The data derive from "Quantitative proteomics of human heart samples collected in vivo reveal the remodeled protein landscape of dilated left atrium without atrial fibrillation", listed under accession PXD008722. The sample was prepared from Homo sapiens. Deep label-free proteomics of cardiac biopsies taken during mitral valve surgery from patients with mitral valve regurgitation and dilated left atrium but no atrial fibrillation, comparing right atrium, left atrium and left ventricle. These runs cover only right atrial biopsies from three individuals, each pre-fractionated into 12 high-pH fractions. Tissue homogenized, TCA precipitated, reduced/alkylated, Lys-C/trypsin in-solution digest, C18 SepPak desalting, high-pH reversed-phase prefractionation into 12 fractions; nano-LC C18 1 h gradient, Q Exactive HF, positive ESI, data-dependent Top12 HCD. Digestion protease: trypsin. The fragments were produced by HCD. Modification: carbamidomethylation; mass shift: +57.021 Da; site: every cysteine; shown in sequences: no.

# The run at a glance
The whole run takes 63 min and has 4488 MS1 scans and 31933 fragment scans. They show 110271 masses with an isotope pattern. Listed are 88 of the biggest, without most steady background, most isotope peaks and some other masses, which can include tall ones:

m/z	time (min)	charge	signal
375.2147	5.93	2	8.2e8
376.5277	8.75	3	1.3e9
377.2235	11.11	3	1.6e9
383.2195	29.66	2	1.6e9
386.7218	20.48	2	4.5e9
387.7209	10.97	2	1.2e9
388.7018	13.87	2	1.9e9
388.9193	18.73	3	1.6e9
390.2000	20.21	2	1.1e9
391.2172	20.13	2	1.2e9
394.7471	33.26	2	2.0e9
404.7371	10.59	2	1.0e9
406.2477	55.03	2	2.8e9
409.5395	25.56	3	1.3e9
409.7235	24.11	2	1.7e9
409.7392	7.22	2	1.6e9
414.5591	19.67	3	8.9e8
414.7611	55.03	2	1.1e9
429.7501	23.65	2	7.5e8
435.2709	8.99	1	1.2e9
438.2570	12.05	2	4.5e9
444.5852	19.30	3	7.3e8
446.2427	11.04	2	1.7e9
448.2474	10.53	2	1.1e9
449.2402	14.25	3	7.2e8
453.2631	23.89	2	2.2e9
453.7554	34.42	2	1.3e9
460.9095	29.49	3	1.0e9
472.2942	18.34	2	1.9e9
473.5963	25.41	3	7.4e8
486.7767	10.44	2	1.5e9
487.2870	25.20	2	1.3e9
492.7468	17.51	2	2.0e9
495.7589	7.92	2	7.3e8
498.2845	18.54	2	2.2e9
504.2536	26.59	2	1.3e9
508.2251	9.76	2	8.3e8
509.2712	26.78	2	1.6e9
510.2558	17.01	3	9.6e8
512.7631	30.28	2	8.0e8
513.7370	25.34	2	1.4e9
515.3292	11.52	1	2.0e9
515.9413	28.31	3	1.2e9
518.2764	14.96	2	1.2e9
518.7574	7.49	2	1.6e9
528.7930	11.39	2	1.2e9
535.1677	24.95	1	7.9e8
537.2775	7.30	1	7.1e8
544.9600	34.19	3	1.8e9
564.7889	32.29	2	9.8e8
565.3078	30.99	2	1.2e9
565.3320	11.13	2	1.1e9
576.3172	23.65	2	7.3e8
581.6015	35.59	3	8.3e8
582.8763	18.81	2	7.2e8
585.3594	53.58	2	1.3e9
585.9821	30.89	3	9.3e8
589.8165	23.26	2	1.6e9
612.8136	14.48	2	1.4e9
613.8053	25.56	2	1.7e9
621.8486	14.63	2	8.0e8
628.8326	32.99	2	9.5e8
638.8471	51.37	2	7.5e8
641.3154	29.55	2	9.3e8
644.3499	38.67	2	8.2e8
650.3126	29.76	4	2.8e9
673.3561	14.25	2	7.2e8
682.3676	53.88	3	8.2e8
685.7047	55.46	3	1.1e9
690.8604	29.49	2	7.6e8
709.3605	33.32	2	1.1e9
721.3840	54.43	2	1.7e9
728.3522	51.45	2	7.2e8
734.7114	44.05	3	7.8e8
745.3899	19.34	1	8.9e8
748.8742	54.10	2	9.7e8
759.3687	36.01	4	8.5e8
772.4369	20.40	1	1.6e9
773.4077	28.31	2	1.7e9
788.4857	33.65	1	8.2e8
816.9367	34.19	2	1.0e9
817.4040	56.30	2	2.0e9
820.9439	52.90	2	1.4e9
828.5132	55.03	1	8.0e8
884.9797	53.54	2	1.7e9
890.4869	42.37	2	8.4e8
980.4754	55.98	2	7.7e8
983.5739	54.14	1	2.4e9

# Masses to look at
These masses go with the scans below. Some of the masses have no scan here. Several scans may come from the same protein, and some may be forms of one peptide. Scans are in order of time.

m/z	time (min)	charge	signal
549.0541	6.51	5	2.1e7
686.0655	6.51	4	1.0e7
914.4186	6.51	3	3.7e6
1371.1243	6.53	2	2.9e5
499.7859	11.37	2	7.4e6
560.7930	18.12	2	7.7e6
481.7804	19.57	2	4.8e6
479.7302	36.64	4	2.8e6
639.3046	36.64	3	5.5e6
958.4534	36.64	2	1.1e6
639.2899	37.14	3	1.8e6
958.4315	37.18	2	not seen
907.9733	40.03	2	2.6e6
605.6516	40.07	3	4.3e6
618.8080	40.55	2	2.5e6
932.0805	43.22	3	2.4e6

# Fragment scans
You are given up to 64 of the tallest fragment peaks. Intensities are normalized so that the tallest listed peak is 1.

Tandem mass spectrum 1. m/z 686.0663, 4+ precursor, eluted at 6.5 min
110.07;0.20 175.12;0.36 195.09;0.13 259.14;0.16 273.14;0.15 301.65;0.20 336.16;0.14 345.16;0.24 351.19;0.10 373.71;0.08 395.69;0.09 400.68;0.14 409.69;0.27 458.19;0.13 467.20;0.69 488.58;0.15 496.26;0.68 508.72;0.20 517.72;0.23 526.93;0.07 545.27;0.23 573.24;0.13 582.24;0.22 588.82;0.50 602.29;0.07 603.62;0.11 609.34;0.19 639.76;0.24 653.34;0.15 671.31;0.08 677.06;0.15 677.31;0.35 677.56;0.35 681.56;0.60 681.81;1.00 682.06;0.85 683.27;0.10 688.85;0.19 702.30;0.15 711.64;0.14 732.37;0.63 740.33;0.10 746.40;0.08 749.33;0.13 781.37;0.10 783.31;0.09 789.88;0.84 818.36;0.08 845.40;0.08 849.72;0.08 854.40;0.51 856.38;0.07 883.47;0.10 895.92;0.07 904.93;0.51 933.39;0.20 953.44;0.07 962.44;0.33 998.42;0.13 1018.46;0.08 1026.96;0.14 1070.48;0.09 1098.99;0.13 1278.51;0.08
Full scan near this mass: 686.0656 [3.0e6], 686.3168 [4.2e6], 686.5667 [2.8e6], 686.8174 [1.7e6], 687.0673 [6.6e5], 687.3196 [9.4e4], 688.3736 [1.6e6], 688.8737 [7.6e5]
Interpreted peaks: 681.81 (p-17^4); 682.06 (p-17^4 M+1); 789.88 (y13^2); 467.20 (b9^2); 496.26 (y4); 732.37 (y12^2); 681.56 (p-18^4); 854.40 (y14^2); 904.93 (y15^2); 588.82 (y9^2); 175.12 (y1); 962.44 (y16^2); 409.69 (b8^2); 345.16 (b7^2); 639.76 (b12^2); 545.27 (b5); 517.72 (b10^2); 582.24 (b11^2); 933.39 (b9); 301.65 (b6^2); 508.72 (b10-18^2); 110.07 (imm(H)); 609.34 (y5); 688.85 (y11^2); 488.58 (y12^3); 273.14 (b5^2); 653.34 (y10^2); 711.64 (b19^3); 400.68 (b8-18^2); 336.16 (b7-18^2); 1026.96 (y17^2); 458.19 (b9-18^2); 195.09 (b2); 573.24 (b11-18^2); 1098.99 (y19^2); 998.42 (b18^2); 749.33 (b20^3); 603.62 (y15^3); 883.47 (y7); 781.37 (y13-17^2); 683.27 (b13^2); 351.19 (b3); 783.31 (b15^2); 1070.48 (y18^2); 746.40 (y6); 849.72 (y22^3); 845.40 (y14-18^2); 671.31 (b7-18); 373.71 (y6^2); 1278.51 (b12); 818.36 (b8); 526.93 (y13^3); 895.92 (y15-18^2); 953.44 (y16-18^2); 602.29 (b6); 856.38 (b23^3)
Candidate sequences:
  GHRGHGSEDTEDSAEHRHHLPSHR: 99%
Protein: Sarcoplasmic reticulum histidine-rich calcium-binding protein (HRC, P23327)

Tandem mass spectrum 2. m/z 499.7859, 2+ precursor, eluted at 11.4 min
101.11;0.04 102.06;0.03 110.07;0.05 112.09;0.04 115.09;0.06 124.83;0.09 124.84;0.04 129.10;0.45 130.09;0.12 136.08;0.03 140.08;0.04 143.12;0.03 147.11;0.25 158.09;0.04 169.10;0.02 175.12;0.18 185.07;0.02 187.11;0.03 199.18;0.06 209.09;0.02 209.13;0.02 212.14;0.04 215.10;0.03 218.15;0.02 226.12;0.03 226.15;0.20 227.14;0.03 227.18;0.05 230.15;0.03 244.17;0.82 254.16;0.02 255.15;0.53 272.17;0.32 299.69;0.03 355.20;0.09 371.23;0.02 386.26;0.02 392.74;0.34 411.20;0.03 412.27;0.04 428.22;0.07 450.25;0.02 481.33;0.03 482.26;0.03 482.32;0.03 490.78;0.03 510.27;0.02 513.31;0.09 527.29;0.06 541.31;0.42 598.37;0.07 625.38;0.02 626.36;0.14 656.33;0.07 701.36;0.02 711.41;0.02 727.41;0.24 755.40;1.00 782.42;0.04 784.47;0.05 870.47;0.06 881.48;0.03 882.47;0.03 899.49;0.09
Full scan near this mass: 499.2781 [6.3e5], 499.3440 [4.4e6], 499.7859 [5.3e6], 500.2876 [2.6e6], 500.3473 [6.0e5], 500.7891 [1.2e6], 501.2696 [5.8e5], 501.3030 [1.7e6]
Interpreted peaks: 755.40 (b7); 244.17 (y2); 255.15 (b5-18^2); 129.10 (y1-18); 392.74 (y7^2); 147.11 (y1); 727.41 (a7); 226.15 (y2-18); 626.36 (b6); 130.09 (y1-17); 899.49 (y8); 355.20 (y3-18); 428.22 (b4); 598.37 (a6); 527.29 (b5); 784.47 (y7); 412.27 (internal-GRVV); 101.11 (imm(K)); 112.09 (imm(R-17)); 881.48 (y8-18); 882.47 (y8-17); 490.78 (p-18^2); 411.20 (b4-17); 102.06 (imm(E)); 187.11 (a2); 215.10 (b2); 227.14 (y2-17); 450.25 (y8^2); 510.27 (b5-17)
Candidate sequences:
  VDGRVVEPK: 99%
Protein: Heterogeneous nuclear ribonucleoprotein A1 (HNRNPA1, P09651) (or a close relative)

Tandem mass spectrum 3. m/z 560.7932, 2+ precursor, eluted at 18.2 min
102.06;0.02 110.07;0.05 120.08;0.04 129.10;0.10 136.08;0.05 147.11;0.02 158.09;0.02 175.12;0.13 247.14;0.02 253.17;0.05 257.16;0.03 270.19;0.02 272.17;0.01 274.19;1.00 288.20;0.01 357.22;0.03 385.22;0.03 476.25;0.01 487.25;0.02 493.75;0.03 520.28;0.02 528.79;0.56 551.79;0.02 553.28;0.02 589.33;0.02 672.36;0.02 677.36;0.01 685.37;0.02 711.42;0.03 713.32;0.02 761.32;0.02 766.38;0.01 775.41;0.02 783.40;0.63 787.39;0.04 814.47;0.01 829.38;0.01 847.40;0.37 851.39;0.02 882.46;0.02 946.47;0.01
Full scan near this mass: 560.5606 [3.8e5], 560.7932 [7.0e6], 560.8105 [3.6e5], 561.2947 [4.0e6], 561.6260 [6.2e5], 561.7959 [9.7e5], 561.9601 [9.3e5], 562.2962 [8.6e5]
Interpreted peaks: 274.19 (y2); 783.40 (b7-64); 528.79 (p-64^2); 847.40 (b7); 175.12 (y1); 253.17 (b2-17); 787.39 (y7-64); 357.22 (a3); 257.16 (y2-17); 385.22 (b3); 551.79 (p-18^2); 672.36 (y6-64); 158.09 (y1-17); 851.39 (y7); 589.33 (y5); 882.46 (b8-64); 270.19 (b2); 946.47 (b8); 476.25 (y4); 829.38 (b7-18)
Candidate sequences:
  LRDM[Oxidation]LSDVR: 99%
Protein: Epidermal growth factor receptor substrate 15-like 1 (EPS15L1, Q9UBC2)

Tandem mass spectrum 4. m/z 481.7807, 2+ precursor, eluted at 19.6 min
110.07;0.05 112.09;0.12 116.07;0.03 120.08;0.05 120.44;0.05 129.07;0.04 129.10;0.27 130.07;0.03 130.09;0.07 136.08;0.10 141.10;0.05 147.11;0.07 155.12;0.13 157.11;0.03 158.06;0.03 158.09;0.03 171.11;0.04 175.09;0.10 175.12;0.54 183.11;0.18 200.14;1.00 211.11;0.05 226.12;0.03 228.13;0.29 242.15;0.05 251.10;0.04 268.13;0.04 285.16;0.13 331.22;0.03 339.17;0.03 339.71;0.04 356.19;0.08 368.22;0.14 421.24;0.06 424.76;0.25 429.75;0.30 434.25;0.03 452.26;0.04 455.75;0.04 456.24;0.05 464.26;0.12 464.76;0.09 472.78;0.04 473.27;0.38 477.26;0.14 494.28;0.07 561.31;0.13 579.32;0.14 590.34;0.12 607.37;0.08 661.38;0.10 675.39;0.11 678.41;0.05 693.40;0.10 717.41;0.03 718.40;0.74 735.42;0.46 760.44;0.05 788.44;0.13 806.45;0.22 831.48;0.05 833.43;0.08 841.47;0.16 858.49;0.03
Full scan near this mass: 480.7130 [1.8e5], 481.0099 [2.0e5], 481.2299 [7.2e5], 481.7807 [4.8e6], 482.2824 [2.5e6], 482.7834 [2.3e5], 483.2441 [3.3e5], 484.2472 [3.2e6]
Interpreted peaks: 200.14 (a2); 718.40 (y6-17); 175.12 (y1); 735.42 (y6); 473.27 (p-17^2); 228.13 (b2); 424.76 (y7^2); 477.26 (y3-17); 368.22 (y6^2); 285.16 (b3); 788.44 (b7); 590.34 (y4-17); 112.09 (imm(R-17)); 661.38 (y5-17); 136.08 (imm(Y)); 607.37 (y4); 356.19 (b4); 494.28 (y3); 678.41 (y5); 242.15 (internal-LGA); 760.44 (a7); 831.48 (y7-17); 211.11 (b2-17); 268.13 (b3-17); 171.11 (internal-LG); 472.78 (p-18^2); 129.07 (internal-GA); 339.71 (y5^2); 157.11 (y1-18); 339.17 (b4-17); 158.09 (y1-17); 331.22 (y2)
Candidate sequences:
  NLGALYRR: 99%
Protein: Kinesin light chain 4 (KLC4, Q9NSK0) (or a close relative)

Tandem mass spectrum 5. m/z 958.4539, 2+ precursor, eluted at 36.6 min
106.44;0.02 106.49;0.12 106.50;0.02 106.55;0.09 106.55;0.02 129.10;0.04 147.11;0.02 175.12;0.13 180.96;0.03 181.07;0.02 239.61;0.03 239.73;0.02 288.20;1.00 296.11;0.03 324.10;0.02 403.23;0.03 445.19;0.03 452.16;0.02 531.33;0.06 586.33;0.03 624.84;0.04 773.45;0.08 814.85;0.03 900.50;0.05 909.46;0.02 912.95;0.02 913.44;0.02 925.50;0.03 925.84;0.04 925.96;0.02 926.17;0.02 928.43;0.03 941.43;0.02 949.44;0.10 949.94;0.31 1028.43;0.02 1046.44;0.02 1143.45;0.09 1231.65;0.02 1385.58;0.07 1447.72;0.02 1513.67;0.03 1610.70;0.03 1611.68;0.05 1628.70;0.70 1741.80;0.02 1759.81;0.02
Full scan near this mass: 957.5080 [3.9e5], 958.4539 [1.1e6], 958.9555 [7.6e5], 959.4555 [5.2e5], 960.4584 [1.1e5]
Interpreted peaks: 288.20 (y2); 1628.70 (b13); 949.94 (p-17^2); 175.12 (y1); 949.44 (p-18^2); 1143.45 (b9); 773.45 (y6); 1385.58 (b11); 531.33 (y4); 1611.68 (b13-17); 624.84 (y10^2); 814.85 (b13^2); 1513.67 (b12); 1610.70 (b13-18); 403.23 (y3); 296.11 (a2); 1231.65 (y10-17); 324.10 (b2); 452.16 (b3); 1028.43 (b8); 1447.72 (y12-17)
Candidate sequences:
  CYQSEFGRDLEKDIR: 99%
Protein: Annexin A7 (ANXA7, P20073)

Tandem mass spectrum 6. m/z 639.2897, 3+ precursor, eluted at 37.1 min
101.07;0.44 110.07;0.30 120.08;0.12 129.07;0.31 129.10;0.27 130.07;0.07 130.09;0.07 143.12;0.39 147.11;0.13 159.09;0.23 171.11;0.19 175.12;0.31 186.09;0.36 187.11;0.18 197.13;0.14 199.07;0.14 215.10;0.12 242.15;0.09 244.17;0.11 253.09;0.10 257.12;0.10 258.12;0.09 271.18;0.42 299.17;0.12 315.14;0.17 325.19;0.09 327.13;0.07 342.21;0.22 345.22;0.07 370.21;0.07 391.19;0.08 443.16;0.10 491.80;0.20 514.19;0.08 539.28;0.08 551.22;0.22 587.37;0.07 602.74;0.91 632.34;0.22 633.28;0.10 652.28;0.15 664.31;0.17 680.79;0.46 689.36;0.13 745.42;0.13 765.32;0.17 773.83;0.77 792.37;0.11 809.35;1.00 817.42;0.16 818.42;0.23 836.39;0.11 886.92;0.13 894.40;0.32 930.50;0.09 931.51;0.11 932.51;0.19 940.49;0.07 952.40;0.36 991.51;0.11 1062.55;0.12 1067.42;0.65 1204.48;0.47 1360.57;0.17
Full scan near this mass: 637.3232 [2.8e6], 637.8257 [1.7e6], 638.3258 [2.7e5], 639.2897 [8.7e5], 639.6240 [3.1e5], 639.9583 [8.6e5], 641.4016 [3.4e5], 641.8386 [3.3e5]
Interpreted peaks: 809.35 (y13^2); 602.74 (y9^2); 773.83 (y12^2); 1067.42 (y8); 1204.48 (y9); 680.79 (y11^2); 101.07 (a2); 271.18 (a4); 143.12 (internal-GL-28); 952.40 (y7); 186.09 (b3); 894.40 (y15^2); 129.07 (b2); 175.12 (y1); 110.07 (imm(H)); 159.09 (imm(W)); 342.21 (a5); 551.22 (y4); 171.11 (internal-GL); 1360.57 (y11); 315.14 (internal-AWG); 765.32 (y12-17^2); 664.31 (y5); 652.28 (y10^2); 299.17 (b4); 792.37 (y6); 633.28 (p-18^3); 253.09 (internal-HD); 242.15 (internal-QL); 258.12 (internal-AW); 391.19 (y3); 370.21 (b5)
Candidate sequences:
  GAGLAWGVHDCQLCSER: 99%
Protein: Latent-transforming growth factor beta-binding protein 4 (LTBP4, Q8N2S1)

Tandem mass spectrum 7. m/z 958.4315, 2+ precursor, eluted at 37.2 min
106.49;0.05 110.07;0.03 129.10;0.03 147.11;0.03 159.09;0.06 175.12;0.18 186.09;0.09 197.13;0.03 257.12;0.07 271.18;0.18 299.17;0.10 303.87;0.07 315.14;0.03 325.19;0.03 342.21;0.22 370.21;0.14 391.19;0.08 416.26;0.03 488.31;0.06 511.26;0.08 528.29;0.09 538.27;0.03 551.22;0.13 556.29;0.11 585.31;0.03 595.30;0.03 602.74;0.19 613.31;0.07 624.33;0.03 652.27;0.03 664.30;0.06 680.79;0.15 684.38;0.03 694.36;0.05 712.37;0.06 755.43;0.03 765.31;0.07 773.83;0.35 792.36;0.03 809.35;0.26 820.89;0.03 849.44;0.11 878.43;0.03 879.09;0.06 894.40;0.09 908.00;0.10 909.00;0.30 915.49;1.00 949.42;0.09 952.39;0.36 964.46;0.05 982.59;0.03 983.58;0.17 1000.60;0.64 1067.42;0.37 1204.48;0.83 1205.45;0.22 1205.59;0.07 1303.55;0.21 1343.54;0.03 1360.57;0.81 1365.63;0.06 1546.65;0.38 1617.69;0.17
Same neutral mass as scan 6, in a different charge state and at about the same time. The peaks in common include that scan's y9, y9^2, y10^2, y11, y11^2, y12^2, y13^2 and y15^2.
Interpreted peaks: 1204.48 (y9); 1360.57 (y11); 1546.65 (y12); 1067.42 (y8); 952.39 (y7); 773.83 (y12^2); 809.35 (y13^2); 342.21 (a5); 1303.55 (y10); 602.74 (y9^2); 175.12 (y1); 271.18 (a4); 1617.69 (y13); 680.79 (y11^2); 370.21 (b5); 551.22 (y4); 556.29 (b6); 849.44 (b9); 299.17 (b4); 949.42 (p-18^2); 528.29 (a6); 894.40 (y15^2); 186.09 (b3); 391.19 (y3); 765.31 (y12-17^2); 613.31 (b7); 1365.63 (b13); 159.09 (imm(W)); 712.37 (b8); 664.30 (y5); 964.46 (b10); 694.36 (b8-18); 792.36 (y6); 315.14 (internal-AWG); 684.38 (a8); 585.31 (a7); 110.07 (imm(H)); 595.30 (b7-18); 538.27 (b6-18); 1343.54 (y11-17); 652.27 (y10^2)
Candidate sequences:
  GAGLAWGVHDCQLCSER: 99%
Protein: Latent-transforming growth factor beta-binding protein 4 (LTBP4, Q8N2S1)

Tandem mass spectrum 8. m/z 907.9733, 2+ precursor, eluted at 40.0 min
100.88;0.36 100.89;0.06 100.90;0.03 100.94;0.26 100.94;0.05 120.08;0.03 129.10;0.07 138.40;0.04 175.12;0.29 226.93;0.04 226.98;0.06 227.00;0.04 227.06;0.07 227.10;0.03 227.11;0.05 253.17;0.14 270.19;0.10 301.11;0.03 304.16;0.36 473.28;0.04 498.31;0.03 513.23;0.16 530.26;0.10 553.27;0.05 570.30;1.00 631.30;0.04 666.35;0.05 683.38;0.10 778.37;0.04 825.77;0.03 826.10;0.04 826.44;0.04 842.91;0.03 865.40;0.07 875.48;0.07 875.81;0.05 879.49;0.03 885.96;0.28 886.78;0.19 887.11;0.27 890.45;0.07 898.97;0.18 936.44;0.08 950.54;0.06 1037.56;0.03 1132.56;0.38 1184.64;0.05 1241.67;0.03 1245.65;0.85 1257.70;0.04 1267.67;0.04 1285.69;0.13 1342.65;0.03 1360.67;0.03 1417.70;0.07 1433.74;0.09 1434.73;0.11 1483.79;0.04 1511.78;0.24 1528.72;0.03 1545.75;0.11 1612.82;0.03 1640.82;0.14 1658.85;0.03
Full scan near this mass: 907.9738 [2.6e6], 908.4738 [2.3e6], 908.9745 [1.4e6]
Interpreted peaks: 570.30 (b5); 1245.65 (y11); 1132.56 (y10); 304.16 (y2); 175.12 (y1); 1511.78 (b14); 898.97 (p-18^2); 513.23 (y4-17); 1640.82 (b15); 253.17 (b2-17); 1285.69 (b12); 1545.75 (y14); 683.38 (b6); 530.26 (y4); 270.19 (b2); 936.44 (y8); 1417.70 (y13); 865.40 (y7); 950.54 (b9); 1184.64 (b11); 553.27 (b5-17); 666.35 (b6-17); 1257.70 (a12); 631.30 (y5); 1267.67 (b12-18); 778.37 (y6); 1483.79 (a14); 301.11 (internal-QGD); 1528.72 (y14-17); 1360.67 (y12); 120.08 (imm(F)); 1342.65 (y12-18); 1612.82 (a15); 842.91 (y15-17^2); 227.10 (internal-PE); 1037.56 (b10)
Candidate sequences:
  LRQGDLPVASFTPEER: 99%
Protein: EPM2A-interacting protein 1 (EPM2AIP1, Q7L775)

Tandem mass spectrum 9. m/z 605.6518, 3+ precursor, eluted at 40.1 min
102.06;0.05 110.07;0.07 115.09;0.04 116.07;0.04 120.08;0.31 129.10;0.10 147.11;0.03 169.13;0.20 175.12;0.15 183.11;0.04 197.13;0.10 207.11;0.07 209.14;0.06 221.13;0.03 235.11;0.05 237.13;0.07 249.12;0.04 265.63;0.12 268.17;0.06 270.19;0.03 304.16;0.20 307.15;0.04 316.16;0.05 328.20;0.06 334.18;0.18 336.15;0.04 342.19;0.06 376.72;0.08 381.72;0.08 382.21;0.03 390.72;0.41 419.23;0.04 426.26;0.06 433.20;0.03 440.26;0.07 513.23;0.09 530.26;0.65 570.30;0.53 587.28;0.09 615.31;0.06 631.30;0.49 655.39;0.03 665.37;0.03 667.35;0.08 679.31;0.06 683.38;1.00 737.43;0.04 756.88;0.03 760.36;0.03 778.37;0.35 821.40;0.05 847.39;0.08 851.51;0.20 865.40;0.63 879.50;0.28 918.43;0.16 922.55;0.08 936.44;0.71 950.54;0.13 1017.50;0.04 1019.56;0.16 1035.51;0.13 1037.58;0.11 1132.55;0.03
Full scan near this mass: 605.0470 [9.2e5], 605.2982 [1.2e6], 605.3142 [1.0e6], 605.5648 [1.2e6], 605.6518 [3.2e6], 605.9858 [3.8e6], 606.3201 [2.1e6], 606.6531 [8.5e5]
Same neutral mass as scan 8, at another charge and at about the same time. The peaks in common include scan 8's y1, y2, y4, y5, y6, y7, y8 and y10.
Interpreted peaks: 683.38 (b6); 936.44 (y8); 530.26 (y4); 865.40 (y7); 570.30 (b5); 631.30 (y5); 390.72 (b7^2); 778.37 (y6); 120.08 (imm(F)); 879.50 (b8); 169.13 (internal-PV-28); 304.16 (y2); 851.51 (a8); 918.43 (y8-18); 1019.56 (b10-18); 175.12 (y1); 950.54 (b9); 1035.51 (y9); 265.63 (y4^2); 1037.58 (b10); 197.13 (internal-PV); 513.23 (y4-17); 922.55 (a9); 381.72 (b7-18^2); 847.39 (y7-18); 207.11 (internal-SF-28); 440.26 (b8^2); 342.19 (b6^2); 268.17 (internal-PVA); 235.11 (internal-SF); 102.06 (imm(E)); 316.16 (y5^2); 1017.50 (y9-18); 249.12 (internal-FT); 307.15 (y5-18^2); 336.15 (internal-SFT); 221.13 (internal-FT-28); 760.36 (y6-18); 382.21 (b7-17^2); 1132.55 (y10); 655.39 (a6); 665.37 (b6-18); 433.20 (y3); 270.19 (b2)
Candidate sequences:
  LRQGDLPVASFTPEER: 99%
Protein: EPM2A-interacting protein 1 (EPM2AIP1, Q7L775)

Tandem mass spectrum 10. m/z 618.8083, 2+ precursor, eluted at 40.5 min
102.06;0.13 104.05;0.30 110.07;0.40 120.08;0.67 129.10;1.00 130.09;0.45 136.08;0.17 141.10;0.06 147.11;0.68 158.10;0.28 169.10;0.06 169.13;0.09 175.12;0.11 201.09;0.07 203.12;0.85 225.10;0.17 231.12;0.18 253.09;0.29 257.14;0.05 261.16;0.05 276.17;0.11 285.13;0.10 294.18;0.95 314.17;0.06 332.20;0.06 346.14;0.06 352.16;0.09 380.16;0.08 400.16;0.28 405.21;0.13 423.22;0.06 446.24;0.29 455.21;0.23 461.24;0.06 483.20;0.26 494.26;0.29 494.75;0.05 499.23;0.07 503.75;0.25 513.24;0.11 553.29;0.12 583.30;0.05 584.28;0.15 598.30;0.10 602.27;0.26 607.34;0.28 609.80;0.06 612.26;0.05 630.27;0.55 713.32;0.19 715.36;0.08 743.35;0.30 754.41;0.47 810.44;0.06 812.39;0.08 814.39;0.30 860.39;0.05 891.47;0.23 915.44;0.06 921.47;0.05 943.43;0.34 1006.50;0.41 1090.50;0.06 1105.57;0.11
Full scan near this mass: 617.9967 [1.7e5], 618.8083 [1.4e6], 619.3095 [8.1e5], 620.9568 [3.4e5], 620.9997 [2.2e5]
Interpreted peaks: -
Candidate sequences: unassigned

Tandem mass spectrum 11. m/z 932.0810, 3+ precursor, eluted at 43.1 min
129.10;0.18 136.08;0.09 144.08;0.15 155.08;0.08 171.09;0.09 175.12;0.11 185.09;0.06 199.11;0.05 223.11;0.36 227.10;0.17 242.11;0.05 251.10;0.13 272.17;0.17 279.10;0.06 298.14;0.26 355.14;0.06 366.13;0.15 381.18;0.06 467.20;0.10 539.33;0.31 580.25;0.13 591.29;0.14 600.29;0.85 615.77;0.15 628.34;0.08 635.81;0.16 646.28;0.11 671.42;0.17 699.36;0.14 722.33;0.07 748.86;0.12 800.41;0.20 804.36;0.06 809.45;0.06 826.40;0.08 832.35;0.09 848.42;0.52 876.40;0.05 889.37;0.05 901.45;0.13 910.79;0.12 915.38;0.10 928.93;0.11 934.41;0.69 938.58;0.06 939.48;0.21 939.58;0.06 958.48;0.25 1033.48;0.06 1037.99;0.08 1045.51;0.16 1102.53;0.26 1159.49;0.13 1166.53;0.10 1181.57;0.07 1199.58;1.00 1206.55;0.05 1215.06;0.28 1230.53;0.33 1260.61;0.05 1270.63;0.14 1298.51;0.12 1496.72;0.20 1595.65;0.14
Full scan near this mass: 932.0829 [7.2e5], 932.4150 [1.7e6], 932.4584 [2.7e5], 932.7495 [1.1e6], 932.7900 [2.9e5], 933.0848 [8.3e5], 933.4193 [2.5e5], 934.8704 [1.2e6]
Interpreted peaks: 1199.58 (y12); 600.29 (y12^2); 223.11 (a2); 539.33 (y5); 1215.06 (y23^2); 298.14 (internal-PEA); 1102.53 (y11); 958.48 (y9); 800.41 (y7); 1496.72 (y15); 227.10 (internal-PE); 272.17 (y2); 635.81 (y13^2); 1045.51 (y10); 366.13 (b3); 1270.63 (y13); 591.29 (y12-18^2); 699.36 (y6); 1595.65 (b14); 901.45 (y8); 251.10 (b2); 1298.51 (b11); 748.86 (y15^2); 646.28 (internal-PPCPGH); 175.12 (y1); 1166.53 (y22^2); 136.08 (imm(Y)); 155.08 (internal-PG); 1037.99 (y20^2); 1181.57 (y12-18); 279.10 (internal-YD); 355.14 (internal-PPC); 242.11 (internal-PGS); 199.11 (internal-TP); 1206.55 (y23-17^2)
Candidate sequences:
  SYDPPCPGHWTPEAPGSGTTCPGLPR: 99%
Protein: Nucleolar protein 3 (NOL3, O60936)

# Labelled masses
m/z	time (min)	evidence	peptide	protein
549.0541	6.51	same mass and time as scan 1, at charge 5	GHRGHGSEDTEDSAEHRHHLPSHR	HRC
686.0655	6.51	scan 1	GHRGHGSEDTEDSAEHRHHLPSHR	HRC
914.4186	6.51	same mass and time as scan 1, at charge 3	GHRGHGSEDTEDSAEHRHHLPSHR	HRC
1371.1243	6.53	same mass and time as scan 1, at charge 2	GHRGHGSEDTEDSAEHRHHLPSHR	HRC
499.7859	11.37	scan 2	VDGRVVEPK	HNRNPA1 (or a close relative)
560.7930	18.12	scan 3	LRDM[Oxidation]LSDVR	EPS15L1
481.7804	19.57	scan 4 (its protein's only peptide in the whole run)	NLGALYRR	KLC4 (or a close relative) (rests on one peptide)
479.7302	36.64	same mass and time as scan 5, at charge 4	CYQSEFGRDLEKDIR	ANXA7
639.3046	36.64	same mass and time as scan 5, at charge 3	CYQSEFGRDLEKDIR	ANXA7
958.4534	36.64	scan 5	CYQSEFGRDLEKDIR	ANXA7
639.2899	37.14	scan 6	GAGLAWGVHDCQLCSER	LTBP4
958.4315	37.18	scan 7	GAGLAWGVHDCQLCSER	LTBP4
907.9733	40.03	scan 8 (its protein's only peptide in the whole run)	LRQGDLPVASFTPEER	EPM2AIP1 (rests on one peptide)
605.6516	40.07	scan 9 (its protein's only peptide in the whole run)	LRQGDLPVASFTPEER	EPM2AIP1 (rests on one peptide)
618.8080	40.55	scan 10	no label	-
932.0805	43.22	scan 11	SYDPPCPGHWTPEAPGSGTTCPGLPR	NOL3